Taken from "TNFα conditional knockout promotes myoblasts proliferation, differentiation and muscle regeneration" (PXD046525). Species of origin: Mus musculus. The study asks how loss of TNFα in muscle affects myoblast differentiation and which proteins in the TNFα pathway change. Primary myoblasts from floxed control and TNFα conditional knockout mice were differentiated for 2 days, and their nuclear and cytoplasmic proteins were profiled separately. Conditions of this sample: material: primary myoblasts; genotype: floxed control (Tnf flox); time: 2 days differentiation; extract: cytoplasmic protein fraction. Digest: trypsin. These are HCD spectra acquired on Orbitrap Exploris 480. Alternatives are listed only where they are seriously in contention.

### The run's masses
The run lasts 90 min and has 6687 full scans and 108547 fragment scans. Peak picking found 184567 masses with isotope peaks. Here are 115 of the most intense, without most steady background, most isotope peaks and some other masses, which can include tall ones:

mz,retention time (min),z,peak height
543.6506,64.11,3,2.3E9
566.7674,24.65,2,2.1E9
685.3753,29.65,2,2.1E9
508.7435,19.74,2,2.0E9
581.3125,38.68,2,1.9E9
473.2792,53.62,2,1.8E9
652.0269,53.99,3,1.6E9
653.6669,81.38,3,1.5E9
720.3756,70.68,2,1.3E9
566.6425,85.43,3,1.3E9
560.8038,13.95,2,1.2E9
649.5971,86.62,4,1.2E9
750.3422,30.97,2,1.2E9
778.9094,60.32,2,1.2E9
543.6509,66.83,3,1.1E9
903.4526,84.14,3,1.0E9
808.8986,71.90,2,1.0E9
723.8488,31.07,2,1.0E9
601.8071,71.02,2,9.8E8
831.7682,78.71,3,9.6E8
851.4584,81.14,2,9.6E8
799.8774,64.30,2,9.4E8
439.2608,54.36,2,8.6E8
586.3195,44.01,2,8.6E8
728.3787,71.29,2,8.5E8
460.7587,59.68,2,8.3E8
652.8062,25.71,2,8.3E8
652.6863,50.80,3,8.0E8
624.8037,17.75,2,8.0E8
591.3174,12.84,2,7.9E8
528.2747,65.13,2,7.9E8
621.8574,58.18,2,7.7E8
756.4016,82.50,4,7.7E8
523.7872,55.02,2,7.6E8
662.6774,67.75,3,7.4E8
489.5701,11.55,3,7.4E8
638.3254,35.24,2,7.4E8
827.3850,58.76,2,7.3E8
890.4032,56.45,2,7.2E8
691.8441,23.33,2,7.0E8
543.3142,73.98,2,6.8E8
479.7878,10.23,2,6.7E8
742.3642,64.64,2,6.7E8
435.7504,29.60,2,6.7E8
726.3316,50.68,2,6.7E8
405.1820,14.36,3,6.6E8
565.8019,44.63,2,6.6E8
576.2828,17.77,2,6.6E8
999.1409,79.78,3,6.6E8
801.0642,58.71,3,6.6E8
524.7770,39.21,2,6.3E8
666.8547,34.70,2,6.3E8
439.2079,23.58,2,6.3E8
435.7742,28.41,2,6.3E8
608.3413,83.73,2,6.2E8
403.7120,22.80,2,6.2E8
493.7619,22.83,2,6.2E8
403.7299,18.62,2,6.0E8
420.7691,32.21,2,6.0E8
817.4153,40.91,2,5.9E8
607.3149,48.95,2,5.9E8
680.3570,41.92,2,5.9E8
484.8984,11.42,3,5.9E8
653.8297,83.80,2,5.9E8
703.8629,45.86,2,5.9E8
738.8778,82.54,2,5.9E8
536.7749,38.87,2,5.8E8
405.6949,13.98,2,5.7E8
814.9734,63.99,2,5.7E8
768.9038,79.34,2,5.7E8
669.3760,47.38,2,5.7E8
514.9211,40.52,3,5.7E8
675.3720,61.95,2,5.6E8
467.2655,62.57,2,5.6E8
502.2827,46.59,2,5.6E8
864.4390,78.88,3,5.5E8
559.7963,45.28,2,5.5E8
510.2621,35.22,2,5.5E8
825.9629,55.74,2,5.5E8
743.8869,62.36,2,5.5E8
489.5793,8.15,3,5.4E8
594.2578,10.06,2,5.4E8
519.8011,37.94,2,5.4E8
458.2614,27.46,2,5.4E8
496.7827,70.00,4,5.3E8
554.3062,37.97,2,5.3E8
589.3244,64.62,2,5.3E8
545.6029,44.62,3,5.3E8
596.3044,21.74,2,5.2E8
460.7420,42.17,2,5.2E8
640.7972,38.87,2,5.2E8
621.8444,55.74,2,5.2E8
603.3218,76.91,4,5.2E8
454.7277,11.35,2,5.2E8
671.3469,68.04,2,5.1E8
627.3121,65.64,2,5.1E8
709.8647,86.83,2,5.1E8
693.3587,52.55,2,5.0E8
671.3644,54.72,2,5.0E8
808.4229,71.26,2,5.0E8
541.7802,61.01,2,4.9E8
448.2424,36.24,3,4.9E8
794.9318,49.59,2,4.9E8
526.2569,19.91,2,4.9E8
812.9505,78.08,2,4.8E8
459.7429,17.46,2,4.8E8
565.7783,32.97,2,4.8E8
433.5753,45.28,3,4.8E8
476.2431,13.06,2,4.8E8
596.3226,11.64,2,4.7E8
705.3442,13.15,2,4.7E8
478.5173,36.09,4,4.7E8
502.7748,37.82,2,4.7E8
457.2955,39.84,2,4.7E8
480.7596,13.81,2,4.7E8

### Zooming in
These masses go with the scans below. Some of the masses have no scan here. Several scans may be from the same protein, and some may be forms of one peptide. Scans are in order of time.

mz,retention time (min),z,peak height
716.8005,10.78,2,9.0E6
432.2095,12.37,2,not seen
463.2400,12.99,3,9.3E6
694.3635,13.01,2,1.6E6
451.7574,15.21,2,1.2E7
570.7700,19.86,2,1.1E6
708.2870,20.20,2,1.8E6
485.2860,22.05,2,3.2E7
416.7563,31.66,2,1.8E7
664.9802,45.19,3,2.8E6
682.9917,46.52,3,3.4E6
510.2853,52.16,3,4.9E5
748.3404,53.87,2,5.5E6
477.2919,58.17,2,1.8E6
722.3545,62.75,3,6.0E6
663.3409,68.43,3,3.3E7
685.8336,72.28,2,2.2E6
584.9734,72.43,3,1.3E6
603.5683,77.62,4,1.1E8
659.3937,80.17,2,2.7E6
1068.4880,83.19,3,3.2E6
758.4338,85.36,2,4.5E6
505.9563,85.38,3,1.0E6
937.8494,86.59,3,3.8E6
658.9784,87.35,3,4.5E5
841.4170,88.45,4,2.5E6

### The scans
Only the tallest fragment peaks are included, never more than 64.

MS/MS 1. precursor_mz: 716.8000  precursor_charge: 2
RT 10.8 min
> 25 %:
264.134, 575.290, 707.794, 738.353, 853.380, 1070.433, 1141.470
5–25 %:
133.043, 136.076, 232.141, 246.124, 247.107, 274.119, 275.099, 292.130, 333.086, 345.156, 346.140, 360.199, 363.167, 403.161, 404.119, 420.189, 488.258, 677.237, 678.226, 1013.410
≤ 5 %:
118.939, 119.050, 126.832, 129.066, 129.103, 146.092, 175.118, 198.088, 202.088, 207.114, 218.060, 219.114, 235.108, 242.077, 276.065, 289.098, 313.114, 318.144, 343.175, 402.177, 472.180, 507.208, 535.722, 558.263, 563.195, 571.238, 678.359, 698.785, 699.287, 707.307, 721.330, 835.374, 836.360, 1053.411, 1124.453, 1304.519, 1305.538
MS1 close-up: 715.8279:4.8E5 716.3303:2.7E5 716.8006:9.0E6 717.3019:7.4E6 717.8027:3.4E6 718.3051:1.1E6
Best hit: QYAGC(cam)DYSQQGR
How sure: 99%
Next best: nothing close
Source protein: Protein YIPF5 (Yipf5, Q9EQQ2)
Fragment annotation: {"707.794": "p-H2O++", "1141.470": "y(10)", "1070.433": "y(9)", "853.380": "y(7)", "575.290": "y(5)", "738.353": "y(6)", "264.134": "a(2)", "1013.410": "y(8)", "292.130": "b(2)", "346.140": "b(3)-NH3", "232.141": "y(2)", "360.199": "y(3)", "363.167": "b(3)", "403.161": "b(4)-NH3", "274.119": "b(2)-H2O", "488.258": "y(4)", "333.086": "GC(cam)D internal", "420.189": "b(4)", "136.076": "immonium Y", "678.226": "b(6)-NH3", "677.237": "b(6)-H2O", "133.043": "immonium C(cam)", "275.099": "b(2)-NH3", "345.156": "b(3)-H2O", "218.060": "GC(cam) internal", "507.208": "y(8)++", "836.360": "y(7)-NH3", "175.118": "y(1)", "276.065": "C(cam)D internal", "558.263": "y(5)-NH3", "1053.411": "y(9)-NH3", "402.177": "b(4)-H2O", "571.238": "y(10)++", "535.722": "y(9)++", "563.195": "b(5)-NH3", "289.098": "AGC(cam) internal", "835.374": "y(7)-H2O", "129.066": "AG internal", "721.330": "y(6)-NH3", "235.108": "YA internal", "343.175": "y(3)-NH3", "207.114": "YA-CO internal", "1124.453": "y(10)-NH3"}

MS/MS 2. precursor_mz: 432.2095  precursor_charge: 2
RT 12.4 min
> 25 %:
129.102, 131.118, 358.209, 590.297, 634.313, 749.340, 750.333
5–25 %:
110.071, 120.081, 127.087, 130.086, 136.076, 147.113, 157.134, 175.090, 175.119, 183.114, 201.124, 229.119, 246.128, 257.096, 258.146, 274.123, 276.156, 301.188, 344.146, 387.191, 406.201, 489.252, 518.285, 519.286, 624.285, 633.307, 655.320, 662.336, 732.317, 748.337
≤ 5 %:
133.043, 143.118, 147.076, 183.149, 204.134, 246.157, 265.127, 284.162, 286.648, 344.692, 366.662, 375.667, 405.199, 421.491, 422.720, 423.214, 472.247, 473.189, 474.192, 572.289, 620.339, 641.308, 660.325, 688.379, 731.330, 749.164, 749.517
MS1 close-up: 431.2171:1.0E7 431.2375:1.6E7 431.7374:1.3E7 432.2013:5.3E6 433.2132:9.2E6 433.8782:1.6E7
Best hit: LC(cam)TMGPGK
How sure: 99%
Next best: nothing close
Source protein: cGMP-dependent protein kinase 1 (Prkg1, P0C605)
Fragment annotation: {"750.333": "y(7)", "590.297": "y(6)", "358.209": "y(4)", "129.102": "y(1)-H2O", "301.188": "y(3)", "147.113": "y(1)", "274.123": "b(2)", "489.252": "y(5)", "246.128": "a(2)", "130.086": "y(1)-NH3", "732.317": "y(7)-H2O", "284.162": "y(3)-NH3", "375.667": "y(7)++", "133.043": "immonium C(cam)", "204.134": "y(2)", "366.662": "y(7)-H2O++", "286.648": "y(6)-H2O++", "572.289": "y(6)-H2O"}

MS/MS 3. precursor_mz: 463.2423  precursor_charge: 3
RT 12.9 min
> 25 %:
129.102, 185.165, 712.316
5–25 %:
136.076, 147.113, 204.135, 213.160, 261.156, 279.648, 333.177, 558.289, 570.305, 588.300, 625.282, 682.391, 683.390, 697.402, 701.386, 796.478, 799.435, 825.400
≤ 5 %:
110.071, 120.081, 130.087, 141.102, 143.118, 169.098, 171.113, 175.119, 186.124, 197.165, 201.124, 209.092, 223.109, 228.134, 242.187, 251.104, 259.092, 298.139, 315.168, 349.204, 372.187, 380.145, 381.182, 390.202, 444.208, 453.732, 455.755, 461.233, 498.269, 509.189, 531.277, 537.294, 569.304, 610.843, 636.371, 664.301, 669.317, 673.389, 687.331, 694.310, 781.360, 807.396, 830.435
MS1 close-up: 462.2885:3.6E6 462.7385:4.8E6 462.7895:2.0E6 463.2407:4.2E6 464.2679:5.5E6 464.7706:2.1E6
Best hit: KSSVEGLEPAENK
How sure: 99%
Next best: nothing close
Source protein: Signal recognition particle 14 kDa protein (Srp14, P16254)
Fragment annotation: {"129.102": "y(1)-H2O", "558.289": "y(5)", "279.648": "y(5)++", "588.300": "b(6)", "701.386": "b(7)", "261.156": "y(2)", "147.113": "y(1)", "461.233": "y(4)", "669.317": "y(6)-H2O", "444.208": "y(4)-NH3", "130.087": "y(1)-NH3", "830.435": "b(8)", "390.202": "y(3)", "673.389": "a(7)", "687.331": "y(6)", "531.277": "b(5)", "372.187": "y(3)-H2O"}

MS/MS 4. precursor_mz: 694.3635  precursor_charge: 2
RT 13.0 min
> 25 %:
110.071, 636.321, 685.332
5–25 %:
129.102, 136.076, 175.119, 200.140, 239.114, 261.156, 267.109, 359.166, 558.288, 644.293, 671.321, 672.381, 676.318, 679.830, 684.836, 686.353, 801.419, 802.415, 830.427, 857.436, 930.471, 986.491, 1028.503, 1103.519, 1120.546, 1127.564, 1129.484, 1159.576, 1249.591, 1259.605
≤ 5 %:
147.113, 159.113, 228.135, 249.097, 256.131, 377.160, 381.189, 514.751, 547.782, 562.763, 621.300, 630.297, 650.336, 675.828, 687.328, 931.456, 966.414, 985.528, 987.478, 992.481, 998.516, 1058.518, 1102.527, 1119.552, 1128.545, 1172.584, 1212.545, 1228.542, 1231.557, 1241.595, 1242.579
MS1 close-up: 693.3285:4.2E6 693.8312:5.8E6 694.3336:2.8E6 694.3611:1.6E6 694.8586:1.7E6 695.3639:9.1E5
The same neutral mass as scan 3, in a different charge state and at about the same time. The peaks in common include that scan's b(8), y(1), y(2), y(5) and y(6).
Best hit: KSSVEGLEPAENK
How sure: 90%
Next best: nothing close
Source protein: Signal recognition particle 14 kDa protein (Srp14, P16254)
Fragment annotation: {"129.102": "y(1)-H2O", "558.288": "y(5)", "830.427": "b(8)", "1259.605": "y(12)", "986.491": "y(9)", "261.156": "y(2)", "857.436": "y(8)", "1127.564": "b(11)", "1172.584": "y(11)", "630.297": "y(12)++", "147.113": "y(1)", "1241.595": "b(12)", "687.328": "y(6)", "998.516": "b(10)", "621.300": "b(12)++", "1242.579": "y(12)-NH3"}
Probable second peptide in the scan: QVTQEEGQQLAR [z=2] - y(1) 175.119, b(2) 228.135, y(6) 672.381, y(7) 801.419, y(8) 930.471, y(9) 1058.518, y(10) 1159.576

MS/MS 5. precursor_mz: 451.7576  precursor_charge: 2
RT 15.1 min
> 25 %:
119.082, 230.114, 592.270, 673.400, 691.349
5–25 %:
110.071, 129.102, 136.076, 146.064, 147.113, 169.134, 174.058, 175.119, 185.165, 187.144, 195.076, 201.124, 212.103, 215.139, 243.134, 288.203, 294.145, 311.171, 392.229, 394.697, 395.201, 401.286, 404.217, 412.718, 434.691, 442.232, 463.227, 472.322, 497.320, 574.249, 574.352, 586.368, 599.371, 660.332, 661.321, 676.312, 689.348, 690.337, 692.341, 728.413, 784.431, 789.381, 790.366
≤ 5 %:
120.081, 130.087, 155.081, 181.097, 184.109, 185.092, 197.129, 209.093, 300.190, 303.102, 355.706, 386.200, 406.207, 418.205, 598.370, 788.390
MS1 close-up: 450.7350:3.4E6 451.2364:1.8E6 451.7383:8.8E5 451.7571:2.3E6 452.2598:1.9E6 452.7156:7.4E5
Best hit: TQVGLATGR
How sure: 95%
Next best: nothing close
Source protein: DDB1- and CUL4-associated factor 11 (Dcaf11, Q91VU6)
Fragment annotation: {"673.400": "y(7)", "230.114": "b(2)", "175.119": "y(1)", "784.431": "y(8)-NH3", "212.103": "b(2)-H2O", "392.229": "y(8)-H2O++", "311.171": "b(3)-H2O", "386.200": "b(4)"}

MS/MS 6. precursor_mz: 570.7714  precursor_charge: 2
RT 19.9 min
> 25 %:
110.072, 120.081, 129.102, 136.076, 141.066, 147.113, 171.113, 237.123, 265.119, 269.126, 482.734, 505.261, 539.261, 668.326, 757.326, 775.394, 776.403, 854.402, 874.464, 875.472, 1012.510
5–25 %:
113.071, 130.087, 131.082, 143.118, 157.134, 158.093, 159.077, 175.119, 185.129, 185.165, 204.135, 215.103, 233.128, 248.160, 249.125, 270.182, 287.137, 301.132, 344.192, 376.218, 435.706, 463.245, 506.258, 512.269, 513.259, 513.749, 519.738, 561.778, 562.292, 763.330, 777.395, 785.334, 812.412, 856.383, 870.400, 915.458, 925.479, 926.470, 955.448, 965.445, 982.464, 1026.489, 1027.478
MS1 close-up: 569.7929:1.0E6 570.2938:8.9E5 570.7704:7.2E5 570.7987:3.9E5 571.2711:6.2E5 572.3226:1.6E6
Best hit: GTQWYEQTK
How sure: 99%
Next best: nothing close
Source protein: Anaphase-promoting complex subunit 1 (Anapc1, P53995)
Fragment annotation: {"668.326": "y(5)", "854.402": "y(6)", "129.102": "y(1)-H2O", "136.076": "immonium Y", "147.113": "y(1)", "141.066": "b(2)-H2O", "482.734": "y(7)-H2O++", "269.126": "b(3)-H2O", "505.261": "y(4)", "159.077": "b(2)", "131.082": "a(2)", "965.445": "y(7)-NH3", "982.464": "y(7)", "130.087": "y(1)-NH3", "248.160": "y(2)", "376.218": "y(3)", "287.137": "b(3)"}

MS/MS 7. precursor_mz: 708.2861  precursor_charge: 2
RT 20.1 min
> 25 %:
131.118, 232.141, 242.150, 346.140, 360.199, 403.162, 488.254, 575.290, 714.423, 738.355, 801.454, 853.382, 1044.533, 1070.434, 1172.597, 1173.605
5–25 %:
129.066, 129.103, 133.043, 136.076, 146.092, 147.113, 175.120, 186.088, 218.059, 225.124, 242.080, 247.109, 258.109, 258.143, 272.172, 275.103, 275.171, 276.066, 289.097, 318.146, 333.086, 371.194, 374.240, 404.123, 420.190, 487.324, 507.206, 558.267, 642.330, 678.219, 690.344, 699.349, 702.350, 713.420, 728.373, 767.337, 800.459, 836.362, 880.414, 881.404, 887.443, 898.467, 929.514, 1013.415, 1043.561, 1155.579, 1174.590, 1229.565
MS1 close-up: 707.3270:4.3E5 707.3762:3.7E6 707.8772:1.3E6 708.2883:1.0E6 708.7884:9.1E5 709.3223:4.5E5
Relative to scan 1, the neutral mass is about 17.03 Da lighter. Shared peaks include that scan's y(3), y(4), y(5), y(6), y(7), y(8), y(8)++ and y(9). Shifted by that mass: that scan's b(2) to 275.103, b(3) to 346.140, b(4) to 403.162.
Best hit: (pyro)-QYAGC(cam)DYSQQGR
How sure: 99%
Next best: nothing close
Source protein: Protein YIPF5 (Yipf5, Q9EQQ2)
Fragment annotation: {"853.382": "y(7)", "575.290": "y(5)", "738.355": "y(6)", "232.141": "y(2)", "346.140": "b(3)", "360.199": "y(3)", "488.254": "y(4)", "403.162": "b(4)", "1070.434": "y(9)", "333.086": "GC(cam)D internal", "1013.415": "y(8)", "133.043": "immonium C(cam)", "404.123": "AGC(cam)D internal", "318.146": "a(3)", "678.219": "b(6)", "129.066": "AG internal", "276.066": "C(cam)D internal", "186.088": "QG internal", "175.120": "y(1)", "558.267": "y(5)-NH3", "218.059": "GC(cam) internal", "136.076": "immonium Y", "247.109": "a(2)", "836.362": "y(7)-NH3", "275.103": "b(2)", "507.206": "y(8)++", "289.097": "AGC(cam) internal"}
Probable second peptide in the scan: LQENQSPELVQK [z=2] - y(1) 147.113, b(2) 242.150, y(2) 275.171, b(3) 371.194, y(3) 374.240, y(4) 487.324, y(6) 713.420

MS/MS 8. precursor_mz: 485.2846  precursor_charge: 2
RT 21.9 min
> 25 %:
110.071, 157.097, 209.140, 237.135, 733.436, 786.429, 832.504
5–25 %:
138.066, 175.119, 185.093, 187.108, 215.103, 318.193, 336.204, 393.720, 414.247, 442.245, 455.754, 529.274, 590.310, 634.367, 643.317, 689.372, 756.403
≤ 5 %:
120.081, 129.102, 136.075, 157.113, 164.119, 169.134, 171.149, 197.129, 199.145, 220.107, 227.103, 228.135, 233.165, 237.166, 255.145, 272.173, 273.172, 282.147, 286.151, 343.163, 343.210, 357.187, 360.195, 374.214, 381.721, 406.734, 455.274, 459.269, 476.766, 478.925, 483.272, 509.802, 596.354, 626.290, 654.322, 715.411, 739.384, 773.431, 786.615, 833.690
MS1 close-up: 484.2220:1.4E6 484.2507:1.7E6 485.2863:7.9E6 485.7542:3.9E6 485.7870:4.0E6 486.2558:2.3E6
Best hit: HVVFIAQR
How sure: 99%
Next best: nothing close
Source protein: Small ribosomal subunit protein eS7 (Rps7, P62082)
Fragment annotation: {"733.436": "y(6)", "209.140": "a(2)", "110.071": "immonium H", "237.135": "b(2)", "832.504": "y(7)", "634.367": "y(5)", "175.119": "y(1)", "318.193": "b(3)-H2O", "336.204": "b(3)", "171.149": "VV-CO internal", "120.081": "immonium F", "374.214": "y(3)", "357.187": "y(3)-NH3", "455.274": "a(4)", "286.151": "y(2)-NH3", "483.272": "b(4)", "199.145": "VV internal", "596.354": "b(5)"}

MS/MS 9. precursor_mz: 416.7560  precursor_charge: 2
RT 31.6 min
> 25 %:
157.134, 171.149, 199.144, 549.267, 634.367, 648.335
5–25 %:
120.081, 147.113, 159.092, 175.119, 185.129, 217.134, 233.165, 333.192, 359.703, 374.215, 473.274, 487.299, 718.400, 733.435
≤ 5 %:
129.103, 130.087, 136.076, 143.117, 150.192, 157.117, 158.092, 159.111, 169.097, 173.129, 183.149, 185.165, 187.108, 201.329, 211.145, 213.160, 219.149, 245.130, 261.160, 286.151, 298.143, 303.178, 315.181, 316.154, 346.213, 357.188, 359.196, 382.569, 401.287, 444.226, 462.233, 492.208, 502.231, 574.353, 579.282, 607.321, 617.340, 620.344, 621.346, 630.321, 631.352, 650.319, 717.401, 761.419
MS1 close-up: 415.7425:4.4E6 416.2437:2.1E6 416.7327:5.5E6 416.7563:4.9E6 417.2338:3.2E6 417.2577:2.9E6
Against scan 8, the neutral mass is about 137.06 Da lighter. The peaks in common include that scan's y(1), y(3), y(5) and y(6). Moved by the same mass: scan 8's b(3) to 199.144 (b(2) here), b(4) to 346.213 (b(3) here).
Best hit: VVFIAQR
How sure: 99%
Next best: nothing close
Source protein: Small ribosomal subunit protein eS7 (Rps7, P62082)
Fragment annotation: {"634.367": "y(5)", "171.149": "a(2)", "157.134": "IA-CO internal", "199.144": "b(2)", "185.129": "IA internal", "487.299": "y(4)", "374.215": "y(3)", "120.081": "immonium F", "733.435": "y(6)", "175.119": "y(1)", "233.165": "FI-CO internal", "261.160": "FI internal", "357.188": "y(3)-NH3", "617.340": "y(5)-NH3", "286.151": "y(2)-NH3", "346.213": "b(3)", "303.178": "y(2)", "158.092": "y(1)-NH3"}

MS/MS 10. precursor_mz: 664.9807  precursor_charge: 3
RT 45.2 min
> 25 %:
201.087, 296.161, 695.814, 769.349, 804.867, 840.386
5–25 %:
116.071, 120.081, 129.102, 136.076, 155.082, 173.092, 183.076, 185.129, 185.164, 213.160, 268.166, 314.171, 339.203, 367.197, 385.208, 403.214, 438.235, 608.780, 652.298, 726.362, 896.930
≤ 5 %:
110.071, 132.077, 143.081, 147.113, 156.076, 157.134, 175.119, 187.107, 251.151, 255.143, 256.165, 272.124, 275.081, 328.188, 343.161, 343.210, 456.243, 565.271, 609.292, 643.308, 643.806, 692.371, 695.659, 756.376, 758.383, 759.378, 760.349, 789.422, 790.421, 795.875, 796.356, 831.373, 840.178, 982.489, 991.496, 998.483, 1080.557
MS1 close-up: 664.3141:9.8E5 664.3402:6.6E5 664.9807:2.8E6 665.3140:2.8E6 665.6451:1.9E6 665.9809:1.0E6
Best hit: EALAAFSSSSC(cam)RPPEMPR
How sure: 99%
Next best: nothing close
Source protein: GH3 domain-containing protein (Ghdc, Q99J23)
Fragment annotation: {"804.867": "y(14)++", "769.349": "y(13)++", "840.386": "y(15)++", "695.814": "y(12)++", "201.087": "b(2)", "296.161": "b(3)-H2O", "896.930": "y(16)++", "367.197": "b(4)-H2O", "652.298": "y(11)++", "314.171": "b(3)", "173.092": "a(2)", "726.362": "y(6)", "438.235": "b(5)-H2O", "183.076": "b(2)-H2O", "120.081": "immonium F", "608.780": "y(10)++", "185.129": "AL internal", "403.214": "y(3)", "385.208": "b(4)", "157.134": "AL-CO internal", "256.165": "ALA internal", "456.243": "b(5)", "760.349": "y(13)-H2O++", "796.356": "y(14)-NH3++", "143.081": "AA internal", "831.373": "y(15)-H2O++", "175.119": "y(1)", "255.143": "y(2)-NH3", "565.271": "y(9)++"}

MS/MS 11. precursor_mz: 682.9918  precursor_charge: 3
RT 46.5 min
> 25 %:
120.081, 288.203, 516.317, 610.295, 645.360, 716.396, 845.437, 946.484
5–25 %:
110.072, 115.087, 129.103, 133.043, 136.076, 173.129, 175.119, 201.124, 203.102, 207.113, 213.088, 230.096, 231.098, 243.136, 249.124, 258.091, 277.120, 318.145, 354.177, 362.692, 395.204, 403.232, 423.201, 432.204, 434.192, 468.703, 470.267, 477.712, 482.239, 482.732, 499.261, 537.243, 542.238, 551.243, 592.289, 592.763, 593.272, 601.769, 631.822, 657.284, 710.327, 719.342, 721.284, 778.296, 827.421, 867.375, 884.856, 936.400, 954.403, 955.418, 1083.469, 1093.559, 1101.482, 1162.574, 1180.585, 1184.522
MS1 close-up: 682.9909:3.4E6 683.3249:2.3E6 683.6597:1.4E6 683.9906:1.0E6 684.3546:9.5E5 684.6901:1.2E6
Best hit: GSIHSQPC(cam)SFTEAEIDIR
How sure: 99%
Next best: nothing close
Source protein: Protein MON2 homolog (Mon2, Q80TL7)
Fragment annotation: {"716.396": "y(6)", "288.203": "y(2)", "946.484": "y(8)", "120.081": "immonium F", "845.437": "y(7)", "610.295": "b(6)", "645.360": "y(5)", "516.317": "y(4)", "936.400": "b(9)-H2O", "175.119": "y(1)", "592.289": "b(6)-H2O", "110.072": "immonium H", "1180.585": "y(10)", "954.403": "b(9)", "403.232": "y(3)", "1093.559": "y(9)", "867.375": "b(8)", "593.272": "b(6)-NH3", "258.091": "PC(cam) internal", "231.098": "TE internal", "395.204": "b(4)", "173.129": "SI-CO internal", "592.763": "b(11)-H2O++", "249.124": "FT internal", "354.177": "b(7)++", "477.712": "b(9)++", "1101.482": "b(10)", "601.769": "b(11)++", "719.342": "y(12)++", "1083.469": "b(10)-H2O", "542.238": "b(10)-H2O++", "468.703": "b(9)-H2O++", "827.421": "y(7)-H2O", "657.284": "b(12)-H2O++", "230.096": "PC(cam)-CO internal", "482.239": "b(5)", "710.327": "y(12)-H2O++", "203.102": "TE-CO internal", "1184.522": "b(11)-H2O", "133.043": "immonium C(cam)", "1162.574": "y(10)-H2O", "434.192": "b(8)++", "213.088": "TE-H2O internal", "551.243": "b(10)++", "243.136": "EI internal", "201.124": "SI internal"}

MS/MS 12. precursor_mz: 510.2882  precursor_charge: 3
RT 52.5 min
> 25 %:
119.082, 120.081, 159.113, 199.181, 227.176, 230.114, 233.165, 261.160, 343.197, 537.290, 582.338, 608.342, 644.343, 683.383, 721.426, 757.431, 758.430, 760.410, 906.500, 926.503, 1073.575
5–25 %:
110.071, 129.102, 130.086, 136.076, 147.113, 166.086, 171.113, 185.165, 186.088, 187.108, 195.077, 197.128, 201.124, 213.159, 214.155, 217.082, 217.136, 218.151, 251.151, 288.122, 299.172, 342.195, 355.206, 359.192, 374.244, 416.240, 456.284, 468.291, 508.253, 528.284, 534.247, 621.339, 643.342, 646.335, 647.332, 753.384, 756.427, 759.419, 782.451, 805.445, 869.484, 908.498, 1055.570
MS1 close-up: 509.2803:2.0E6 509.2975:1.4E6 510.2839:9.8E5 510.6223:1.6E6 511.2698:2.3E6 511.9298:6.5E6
Best hit: TQLIFGSVTNIHAK
How sure: 99%
Next best: nothing close
Source protein: Anaphase-promoting complex subunit 1 (Anapc1, P53995)
Fragment annotation: {"120.081": "immonium F", "230.114": "b(2)", "683.383": "y(6)", "926.503": "y(9)", "1073.575": "y(10)", "582.338": "y(5)", "343.197": "b(3)", "537.290": "y(10)++", "147.113": "y(1)", "355.206": "y(3)", "643.342": "b(6)-NH3", "129.102": "y(1)-H2O", "110.071": "immonium H", "201.124": "y(2)-NH3", "782.451": "y(7)", "218.151": "y(2)", "342.195": "y(6)++", "130.086": "y(1)-NH3", "468.291": "y(4)", "869.484": "y(8)", "374.244": "LIF internal", "1055.570": "y(10)-H2O", "908.498": "y(9)-H2O", "456.284": "b(4)", "528.284": "y(10)-H2O++"}

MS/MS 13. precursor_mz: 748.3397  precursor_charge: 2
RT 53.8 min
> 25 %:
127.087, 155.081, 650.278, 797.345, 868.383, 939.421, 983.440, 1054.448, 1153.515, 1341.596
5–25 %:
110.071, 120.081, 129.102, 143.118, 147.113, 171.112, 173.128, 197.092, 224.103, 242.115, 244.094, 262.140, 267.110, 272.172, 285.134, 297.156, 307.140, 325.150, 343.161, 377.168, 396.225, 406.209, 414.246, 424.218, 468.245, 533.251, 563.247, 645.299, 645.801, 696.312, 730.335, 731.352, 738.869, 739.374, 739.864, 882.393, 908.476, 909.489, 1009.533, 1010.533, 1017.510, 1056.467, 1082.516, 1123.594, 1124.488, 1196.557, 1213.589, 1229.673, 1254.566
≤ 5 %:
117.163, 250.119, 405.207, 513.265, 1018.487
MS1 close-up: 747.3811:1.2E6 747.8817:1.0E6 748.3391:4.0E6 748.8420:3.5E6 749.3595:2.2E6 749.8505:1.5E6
Best hit: GPSTVDAAFSWDDK
How sure: 99%
Next best: nothing close
Source protein: Hemopexin (Hpx, Q91X72)
Fragment annotation: {"1054.448": "y(9)", "1153.515": "y(10)", "127.087": "a(2)", "939.421": "y(8)", "650.278": "y(5)", "155.081": "b(2)", "868.383": "y(7)", "797.345": "y(6)", "1341.596": "y(12)", "1254.566": "y(11)", "325.150": "b(4)-H2O", "242.115": "b(3)", "563.247": "y(4)", "377.168": "y(3)", "129.102": "y(1)-H2O", "262.140": "y(2)", "424.218": "b(5)-H2O", "343.161": "b(4)", "147.113": "y(1)", "224.103": "b(3)-H2O", "120.081": "immonium F"}

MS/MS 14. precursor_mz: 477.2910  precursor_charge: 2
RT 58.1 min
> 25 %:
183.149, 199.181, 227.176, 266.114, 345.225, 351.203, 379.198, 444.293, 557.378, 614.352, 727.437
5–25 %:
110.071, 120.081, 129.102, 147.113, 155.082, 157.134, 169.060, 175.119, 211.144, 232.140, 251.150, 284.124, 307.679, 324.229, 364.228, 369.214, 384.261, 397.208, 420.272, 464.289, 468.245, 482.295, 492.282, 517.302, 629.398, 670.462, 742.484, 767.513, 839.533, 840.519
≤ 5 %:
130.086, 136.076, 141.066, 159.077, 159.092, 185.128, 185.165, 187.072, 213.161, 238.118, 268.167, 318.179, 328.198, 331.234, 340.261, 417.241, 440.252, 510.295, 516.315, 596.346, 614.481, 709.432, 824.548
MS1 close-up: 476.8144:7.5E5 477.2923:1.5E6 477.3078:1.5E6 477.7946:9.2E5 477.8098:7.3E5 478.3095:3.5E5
Best hit: EGPLLVLGR
How sure: 90%
Next best: nothing close
Source protein: Peptidyl-glycine alpha-amidating monooxygenase (Pam, P97467)
Fragment annotation: {"444.293": "y(4)", "557.378": "y(5)", "227.176": "LL internal", "199.181": "LL-CO internal", "266.114": "b(3)-H2O", "345.225": "y(3)", "183.149": "PL-CO internal", "379.198": "b(4)-H2O", "384.261": "y(7)++", "670.462": "y(6)", "211.144": "PL internal", "232.140": "y(2)", "284.124": "b(3)", "397.208": "b(4)", "492.282": "b(5)-H2O", "767.513": "y(7)", "369.214": "a(4)", "175.119": "y(1)", "169.060": "b(2)-H2O", "324.229": "PLL internal", "155.082": "GP internal", "482.295": "a(5)", "268.167": "GPL internal", "187.072": "b(2)", "510.295": "b(5)", "213.161": "LV internal", "185.165": "LV-CO internal", "159.077": "a(2)", "328.198": "y(3)-NH3"}

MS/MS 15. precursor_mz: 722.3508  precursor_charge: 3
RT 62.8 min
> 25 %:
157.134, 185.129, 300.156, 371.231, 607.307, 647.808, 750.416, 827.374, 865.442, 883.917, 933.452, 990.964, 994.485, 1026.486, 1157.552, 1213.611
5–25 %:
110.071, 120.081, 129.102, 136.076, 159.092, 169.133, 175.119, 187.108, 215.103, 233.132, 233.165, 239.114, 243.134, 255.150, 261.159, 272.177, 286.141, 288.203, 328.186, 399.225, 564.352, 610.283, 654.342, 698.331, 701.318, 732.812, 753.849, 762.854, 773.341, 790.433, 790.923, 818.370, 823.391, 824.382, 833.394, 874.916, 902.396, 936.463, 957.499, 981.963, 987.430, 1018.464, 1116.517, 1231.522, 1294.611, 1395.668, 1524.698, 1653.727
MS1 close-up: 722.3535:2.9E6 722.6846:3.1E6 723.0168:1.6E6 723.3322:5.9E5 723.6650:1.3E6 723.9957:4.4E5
Best hit: LADVLEETHYEN(deam)GEYIIR
How sure: 99%
Next best: nothing close
Source protein: cGMP-dependent protein kinase 1 (Prkg1, P0C605)
Fragment annotation: {"883.917": "y(14)++", "990.964": "y(16)++", "300.156": "b(3)", "157.134": "a(2)", "185.129": "b(2)", "1157.552": "y(9)", "827.374": "y(13)++", "994.485": "y(8)", "865.442": "y(7)", "1026.486": "y(17)++", "750.416": "y(6)", "933.452": "y(15)++", "647.808": "y(10)++", "371.231": "a(4)", "187.108": "DV-CO internal", "698.331": "y(11)++", "818.370": "y(13)-H2O++", "1294.611": "y(10)", "762.854": "y(12)++", "175.119": "y(1)", "399.225": "b(4)", "981.963": "y(16)-H2O++", "215.103": "DV internal", "110.071": "immonium H", "1395.668": "y(11)", "136.076": "immonium Y", "286.141": "ADV internal", "753.849": "y(12)-H2O++", "564.352": "y(4)", "328.186": "DVL internal", "243.134": "LE internal", "239.114": "TH internal", "874.916": "y(14)-H2O++", "288.203": "y(2)", "1524.698": "y(12)"}

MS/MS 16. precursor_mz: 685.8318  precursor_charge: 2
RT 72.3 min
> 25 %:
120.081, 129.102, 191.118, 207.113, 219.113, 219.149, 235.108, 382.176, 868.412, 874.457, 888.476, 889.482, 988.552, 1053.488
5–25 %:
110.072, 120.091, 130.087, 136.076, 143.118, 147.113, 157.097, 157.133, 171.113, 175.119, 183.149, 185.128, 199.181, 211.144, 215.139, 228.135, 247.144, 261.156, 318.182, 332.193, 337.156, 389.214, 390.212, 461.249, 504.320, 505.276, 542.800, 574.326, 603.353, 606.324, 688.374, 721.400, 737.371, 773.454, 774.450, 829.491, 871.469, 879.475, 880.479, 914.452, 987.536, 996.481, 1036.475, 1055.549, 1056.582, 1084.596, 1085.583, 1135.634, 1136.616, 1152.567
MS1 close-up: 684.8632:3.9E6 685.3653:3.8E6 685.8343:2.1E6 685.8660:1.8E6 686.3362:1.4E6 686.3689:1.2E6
Best hit: AFVGQMMTMLNK
How sure: 90%
Next best: nothing close
Source protein: Protein MON2 homolog (Mon2, Q80TL7)
Fragment annotation: {"120.081": "immonium F", "219.113": "b(2)", "1053.488": "y(9)", "191.118": "a(2)", "868.412": "y(7)", "129.102": "y(1)-H2O", "147.113": "y(1)", "1152.567": "y(10)", "737.371": "y(6)", "261.156": "y(2)", "606.324": "y(5)", "318.182": "b(3)", "1036.475": "y(9)-NH3", "996.481": "y(8)", "130.087": "y(1)-NH3", "505.276": "y(4)"}

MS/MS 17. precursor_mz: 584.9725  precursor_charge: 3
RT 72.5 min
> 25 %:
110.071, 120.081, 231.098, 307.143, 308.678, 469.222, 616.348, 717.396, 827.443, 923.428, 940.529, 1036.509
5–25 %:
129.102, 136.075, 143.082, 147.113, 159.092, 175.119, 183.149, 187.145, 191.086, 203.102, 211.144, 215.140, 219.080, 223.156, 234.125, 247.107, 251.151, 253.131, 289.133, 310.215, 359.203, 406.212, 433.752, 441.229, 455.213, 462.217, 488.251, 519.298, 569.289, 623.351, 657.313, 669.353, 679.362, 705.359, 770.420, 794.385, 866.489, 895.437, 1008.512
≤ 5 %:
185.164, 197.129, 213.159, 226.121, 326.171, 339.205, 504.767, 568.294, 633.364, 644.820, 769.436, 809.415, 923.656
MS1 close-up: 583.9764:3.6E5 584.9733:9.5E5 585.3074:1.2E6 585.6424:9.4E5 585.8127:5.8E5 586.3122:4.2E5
Best hit: SMLHPLDEITPLVC(cam)K
How sure: 99%
Next best: nothing close
Source protein: Anaphase-promoting complex subunit 1 (Anapc1, P53995)
Fragment annotation: {"616.348": "y(5)", "923.428": "b(8)", "308.678": "y(5)++", "307.143": "y(2)", "717.396": "y(6)", "110.071": "immonium H", "469.222": "b(4)", "1036.509": "b(9)", "406.212": "y(3)", "129.102": "y(1)-H2O", "519.298": "y(4)", "211.144": "PL internal", "183.149": "PL-CO internal", "794.385": "b(7)", "147.113": "y(1)", "191.086": "a(2)", "219.080": "b(2)", "569.289": "b(10)++", "441.229": "a(4)", "359.203": "y(6)++", "187.145": "IT-CO internal", "455.213": "PLDE internal", "215.140": "IT internal", "310.215": "PLV internal", "895.437": "a(8)", "462.217": "b(8)++", "1008.512": "a(9)", "251.151": "LH internal", "289.133": "y(2)-H2O", "679.362": "b(6)", "223.156": "LH-CO internal", "213.159": "LV internal", "568.294": "PLDEI internal", "197.129": "IT-H2O internal", "185.164": "LV-CO internal", "326.171": "PLD internal"}

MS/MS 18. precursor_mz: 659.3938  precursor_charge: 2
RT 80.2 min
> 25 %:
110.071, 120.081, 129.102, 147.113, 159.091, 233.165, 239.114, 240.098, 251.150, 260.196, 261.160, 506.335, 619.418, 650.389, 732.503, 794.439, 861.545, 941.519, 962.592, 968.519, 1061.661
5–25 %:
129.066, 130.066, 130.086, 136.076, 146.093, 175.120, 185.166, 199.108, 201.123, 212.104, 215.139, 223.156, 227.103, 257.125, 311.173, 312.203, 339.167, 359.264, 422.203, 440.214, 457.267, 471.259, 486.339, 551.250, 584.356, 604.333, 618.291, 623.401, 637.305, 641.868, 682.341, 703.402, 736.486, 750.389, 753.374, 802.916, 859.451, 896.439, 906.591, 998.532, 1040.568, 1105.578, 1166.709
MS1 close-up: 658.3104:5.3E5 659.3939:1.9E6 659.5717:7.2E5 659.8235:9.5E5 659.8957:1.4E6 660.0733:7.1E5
Best hit: QQVTEIIFVLK
How sure: 99%
Next best: nothing close
Source protein: Protein MON2 homolog (Mon2, Q80TL7)
Fragment annotation: {"650.389": "p-H2O++", "120.081": "immonium F", "962.592": "y(8)", "240.098": "b(2)-NH3", "1061.661": "y(9)", "233.165": "IF-CO internal", "147.113": "y(1)", "861.545": "y(7)", "260.196": "y(2)", "732.503": "y(6)", "261.160": "IF internal", "619.418": "y(5)", "506.335": "y(4)", "129.102": "y(1)-H2O", "794.439": "b(7)-H2O", "239.114": "b(2)-H2O", "257.125": "b(2)", "339.167": "b(3)-NH3", "359.264": "y(3)", "201.123": "VT internal", "440.214": "b(4)-NH3", "682.341": "b(6)-NH3", "130.086": "y(1)-NH3", "457.267": "TEII internal"}
Probable second peptide in the scan: PEC(cam)WDGEHDIETPYGLLHVVIR [z=4] - y(1) 175.120, b(2) 227.103, y(4) 486.339, y(5) 623.401, y(6) 736.486, y(8) 906.591, y(10) 1166.709

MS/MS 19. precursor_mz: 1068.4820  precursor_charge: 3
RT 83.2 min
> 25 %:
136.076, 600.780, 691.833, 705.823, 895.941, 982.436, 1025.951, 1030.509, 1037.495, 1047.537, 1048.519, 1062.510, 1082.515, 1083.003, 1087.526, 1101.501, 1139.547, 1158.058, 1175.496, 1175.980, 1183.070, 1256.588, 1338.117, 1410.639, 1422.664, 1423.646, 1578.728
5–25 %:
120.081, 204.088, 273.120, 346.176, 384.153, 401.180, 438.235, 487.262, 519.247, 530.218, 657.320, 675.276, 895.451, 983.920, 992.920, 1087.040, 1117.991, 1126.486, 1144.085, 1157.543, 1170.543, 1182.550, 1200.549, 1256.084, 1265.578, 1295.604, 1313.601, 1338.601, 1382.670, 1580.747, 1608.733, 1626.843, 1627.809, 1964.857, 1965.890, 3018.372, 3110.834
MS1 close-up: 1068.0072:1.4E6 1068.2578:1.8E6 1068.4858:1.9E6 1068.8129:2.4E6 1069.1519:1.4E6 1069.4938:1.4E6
Best hit: ESGQQYFSIISPEEWGTGC(cam)PHDFLGAYK
How sure: 90%
Next best: nothing close
Source protein: Uncharacterized protein C1orf50 homolog (Q5EBG8)
Fragment annotation: {"982.436": "y(17)++", "1025.951": "y(18)++", "1082.515": "y(19)++", "1047.537": "y(9)", "1030.509": "y(9)-NH3", "136.076": "immonium Y", "1422.664": "y(13)", "1256.588": "y(22)++ isotope", "384.153": "b(4)-H2O", "1182.550": "y(21)++", "120.081": "immonium F", "675.276": "b(6)-H2O", "1608.733": "y(14)", "273.120": "SGQ internal", "530.218": "b(5)", "438.235": "y(4)", "1256.084": "y(22)++", "401.180": "SGQQ internal"}
Probable second peptide in the scan: HLDTEVNEVYISLLPAPPDPEEEEEIAR [z=3] - b(9) 1037.495, y(9) 1101.501, b(10) 1200.549, y(12) 1410.639, y(14) 1578.728, b(14) 1626.843

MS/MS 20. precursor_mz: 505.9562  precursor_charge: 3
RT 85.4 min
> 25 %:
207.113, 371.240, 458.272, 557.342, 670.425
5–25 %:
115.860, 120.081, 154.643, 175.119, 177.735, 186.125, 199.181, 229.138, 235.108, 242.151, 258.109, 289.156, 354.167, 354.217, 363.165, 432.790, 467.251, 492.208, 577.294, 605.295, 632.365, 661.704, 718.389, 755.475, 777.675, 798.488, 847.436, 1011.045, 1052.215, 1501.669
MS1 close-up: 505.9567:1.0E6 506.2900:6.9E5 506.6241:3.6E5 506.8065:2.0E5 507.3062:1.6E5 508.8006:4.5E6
Best hit: SFQEILQIVSPVR
How sure: 99%
Next best: nothing close
Source protein: Protein MON2 homolog (Mon2, Q80TL7)
Fragment annotation: {"458.272": "y(4)", "557.342": "y(5)", "670.425": "y(6)", "207.113": "a(2)", "371.240": "y(3)", "605.295": "b(5)", "175.119": "y(1)", "235.108": "b(2)", "492.208": "b(4)", "798.488": "y(7)", "242.151": "LQ internal", "120.081": "immonium F", "363.165": "b(3)", "354.217": "y(3)-NH3", "632.365": "y(11)-H2O++", "186.125": "y(3)++", "258.109": "QE internal"}

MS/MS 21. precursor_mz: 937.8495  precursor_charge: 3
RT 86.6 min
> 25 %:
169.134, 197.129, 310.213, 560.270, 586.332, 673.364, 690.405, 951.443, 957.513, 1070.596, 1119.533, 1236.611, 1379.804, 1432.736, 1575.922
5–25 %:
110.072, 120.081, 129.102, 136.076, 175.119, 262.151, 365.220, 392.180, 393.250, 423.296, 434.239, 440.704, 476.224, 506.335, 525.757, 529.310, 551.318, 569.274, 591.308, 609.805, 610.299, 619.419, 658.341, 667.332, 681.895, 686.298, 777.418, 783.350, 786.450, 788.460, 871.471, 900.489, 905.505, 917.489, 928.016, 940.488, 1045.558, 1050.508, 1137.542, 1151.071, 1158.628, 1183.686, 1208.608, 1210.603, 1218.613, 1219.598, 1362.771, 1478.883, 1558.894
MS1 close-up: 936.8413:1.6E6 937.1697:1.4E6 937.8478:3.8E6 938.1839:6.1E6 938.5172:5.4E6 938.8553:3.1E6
Best hit: DSEKPEPPAVSVPVPVLLGNLSGPGLSR
How sure: 99%
Next best: nothing close
Source protein: Protein MON2 homolog (Mon2, Q80TL7)
Fragment annotation: {"957.513": "y(10)", "1379.804": "y(14)", "1236.611": "b(12)", "690.405": "y(14)++", "1575.922": "y(16)", "673.364": "y(7)", "1070.596": "y(11)", "1432.736": "b(14)", "560.270": "b(11)-H2O++", "197.129": "VP internal", "1119.533": "b(11)-H2O", "586.332": "y(6)", "169.134": "VP-CO internal", "310.213": "PVL internal", "951.443": "b(9)", "900.489": "y(9)", "1183.686": "y(12)", "788.460": "y(16)++", "686.298": "b(6)", "609.805": "b(12)-H2O++", "529.310": "y(5)", "1137.542": "b(11)", "1050.508": "b(10)", "1218.613": "b(12)-H2O", "476.224": "b(9)++", "786.450": "y(8)", "569.274": "b(11)++", "262.151": "y(2)", "610.299": "b(12)-NH3++", "1219.598": "b(12)-NH3", "525.757": "b(10)++", "393.250": "VPVP internal", "667.332": "b(13)++", "440.704": "b(8)++", "783.350": "b(7)", "1362.771": "y(14)-NH3", "1208.608": "a(12)", "423.296": "PVLL internal", "175.119": "y(1)", "619.419": "PVPVLL internal", "871.471": "b(17)++", "681.895": "y(14)-NH3++", "1478.883": "y(15)", "365.220": "PPAV internal", "551.318": "PPAVSV internal", "392.180": "b(7)++", "1558.894": "y(16)-NH3", "940.488": "y(10)-NH3", "928.016": "b(18)++", "506.335": "PVPVL internal"}

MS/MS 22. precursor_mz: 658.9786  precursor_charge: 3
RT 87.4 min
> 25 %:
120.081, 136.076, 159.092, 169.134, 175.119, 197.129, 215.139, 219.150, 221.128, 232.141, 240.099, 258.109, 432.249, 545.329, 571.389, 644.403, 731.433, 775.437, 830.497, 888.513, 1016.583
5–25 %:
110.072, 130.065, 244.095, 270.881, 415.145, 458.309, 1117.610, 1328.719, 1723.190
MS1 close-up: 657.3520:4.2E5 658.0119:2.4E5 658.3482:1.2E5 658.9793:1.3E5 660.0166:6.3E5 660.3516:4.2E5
Best hit: EQPDSDWSEAVC(cam)LLIGR
How sure: 99%
Next best: nothing close
Source protein: Anaphase-promoting complex subunit 1 (Anapc1, P53995)
Fragment annotation: {"731.433": "y(6)", "830.497": "y(7)", "175.119": "y(1)", "240.099": "b(2)-H2O", "159.092": "immonium W", "571.389": "y(5)", "232.141": "y(2)", "258.109": "b(2)", "1117.610": "y(10)", "458.309": "y(4)", "415.145": "PDSD internal"}

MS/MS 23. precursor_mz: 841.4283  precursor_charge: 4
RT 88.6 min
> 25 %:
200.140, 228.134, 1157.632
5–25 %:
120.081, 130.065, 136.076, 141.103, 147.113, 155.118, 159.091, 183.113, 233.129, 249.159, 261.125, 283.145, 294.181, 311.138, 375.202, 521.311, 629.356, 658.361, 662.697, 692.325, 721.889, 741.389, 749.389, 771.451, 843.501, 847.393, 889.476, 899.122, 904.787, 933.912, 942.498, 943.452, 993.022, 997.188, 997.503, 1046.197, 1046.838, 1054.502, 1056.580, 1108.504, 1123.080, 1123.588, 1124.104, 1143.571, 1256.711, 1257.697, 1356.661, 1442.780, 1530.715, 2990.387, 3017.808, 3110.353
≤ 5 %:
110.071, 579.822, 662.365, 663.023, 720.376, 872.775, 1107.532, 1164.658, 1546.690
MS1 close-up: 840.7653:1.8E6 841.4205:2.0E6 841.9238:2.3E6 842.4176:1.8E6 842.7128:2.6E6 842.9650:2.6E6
Best hit: NLFYLPHGLSIDTDGNYWVTDVALHQVFK
How sure: 99%
Next best: nothing close
Source protein: Peptidyl-glycine alpha-amidating monooxygenase (Pam, P97467)
Fragment annotation: {"200.140": "a(2)", "1157.632": "y(10)", "228.134": "b(2)", "136.076": "immonium Y", "120.081": "immonium F", "159.091": "immonium W", "1256.711": "y(11)", "375.202": "b(3)", "658.361": "y(5)", "904.787": "y(24)+++", "1442.780": "y(12)", "1056.580": "y(9)", "294.181": "y(2)", "311.138": "FY internal", "721.889": "y(12)++", "283.145": "FY-CO internal", "1356.661": "y(24)++", "521.311": "y(4)", "147.113": "y(1)", "771.451": "y(6)", "1054.502": "y(18)++", "110.071": "immonium H"}

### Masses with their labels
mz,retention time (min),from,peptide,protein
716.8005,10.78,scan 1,QYAGC(cam)DYSQQGR,Yipf5
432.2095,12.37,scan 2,LC(cam)TMGPGK,Prkg1
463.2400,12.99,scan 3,KSSVEGLEPAENK,Srp14
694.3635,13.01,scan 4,KSSVEGLEPAENK,Srp14
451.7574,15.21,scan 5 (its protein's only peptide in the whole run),TQVGLATGR,Dcaf11 (rests on one peptide)
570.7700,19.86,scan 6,GTQWYEQTK,Anapc1
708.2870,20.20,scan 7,(pyro)-QYAGC(cam)DYSQQGR,Yipf5
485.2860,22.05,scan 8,HVVFIAQR,Rps7
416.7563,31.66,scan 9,VVFIAQR,Rps7
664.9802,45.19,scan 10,EALAAFSSSSC(cam)RPPEMPR,Ghdc
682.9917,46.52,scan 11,GSIHSQPC(cam)SFTEAEIDIR,Mon2
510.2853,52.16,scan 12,TQLIFGSVTNIHAK,Anapc1
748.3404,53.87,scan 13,GPSTVDAAFSWDDK,Hpx
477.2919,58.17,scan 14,EGPLLVLGR,Pam
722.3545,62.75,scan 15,LADVLEETHYEN(deam)GEYIIR,Prkg1
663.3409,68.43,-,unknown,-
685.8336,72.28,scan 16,AFVGQMMTMLNK,Mon2
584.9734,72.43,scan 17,SMLHPLDEITPLVC(cam)K,Anapc1
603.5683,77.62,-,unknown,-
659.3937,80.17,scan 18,QQVTEIIFVLK,Mon2
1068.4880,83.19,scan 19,ESGQQYFSIISPEEWGTGC(cam)PHDFLGAYK,Uncharacterized protein C1orf50 homolog (Q5EBG8)
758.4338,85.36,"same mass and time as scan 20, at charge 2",SFQEILQIVSPVR,Mon2
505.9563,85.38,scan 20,SFQEILQIVSPVR,Mon2
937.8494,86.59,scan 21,DSEKPEPPAVSVPVPVLLGNLSGPGLSR,Mon2
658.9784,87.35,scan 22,EQPDSDWSEAVC(cam)LLIGR,Anapc1
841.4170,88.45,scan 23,NLFYLPHGLSIDTDGNYWVTDVALHQVFK,Pam

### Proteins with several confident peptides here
- Scans 2 and 15: 2 peptides of cGMP-dependent protein kinase 1 (Prkg1, P0C605). These scans cover residues 157-164 and 233-250 of its 671 residues.
- Scans 6, 12, 17 and 22: 4 peptides of Anaphase-promoting complex subunit 1 (Anapc1, P53995). These scans cover residues 212-226, 464-477, 964-980 and 1640-1648 of its 1944 residues.
- Scans 8 and 9: 2 peptides of Small ribosomal subunit protein eS7 (Rps7, P62082). These scans cover residues 91-98 of its 194 residues.
- Scans 11, 16, 18, 20 and 21: 5 peptides of Protein MON2 homolog (Mon2, Q80TL7). These scans cover residues 1166-1206, 1542-1571 and 1635-1645 of its 1715 residues.
- Scans 14 and 23: 2 peptides of Peptidyl-glycine alpha-amidating monooxygenase (Pam, P97467). These scans cover residues 579-607 and 614-622 of its 979 residues.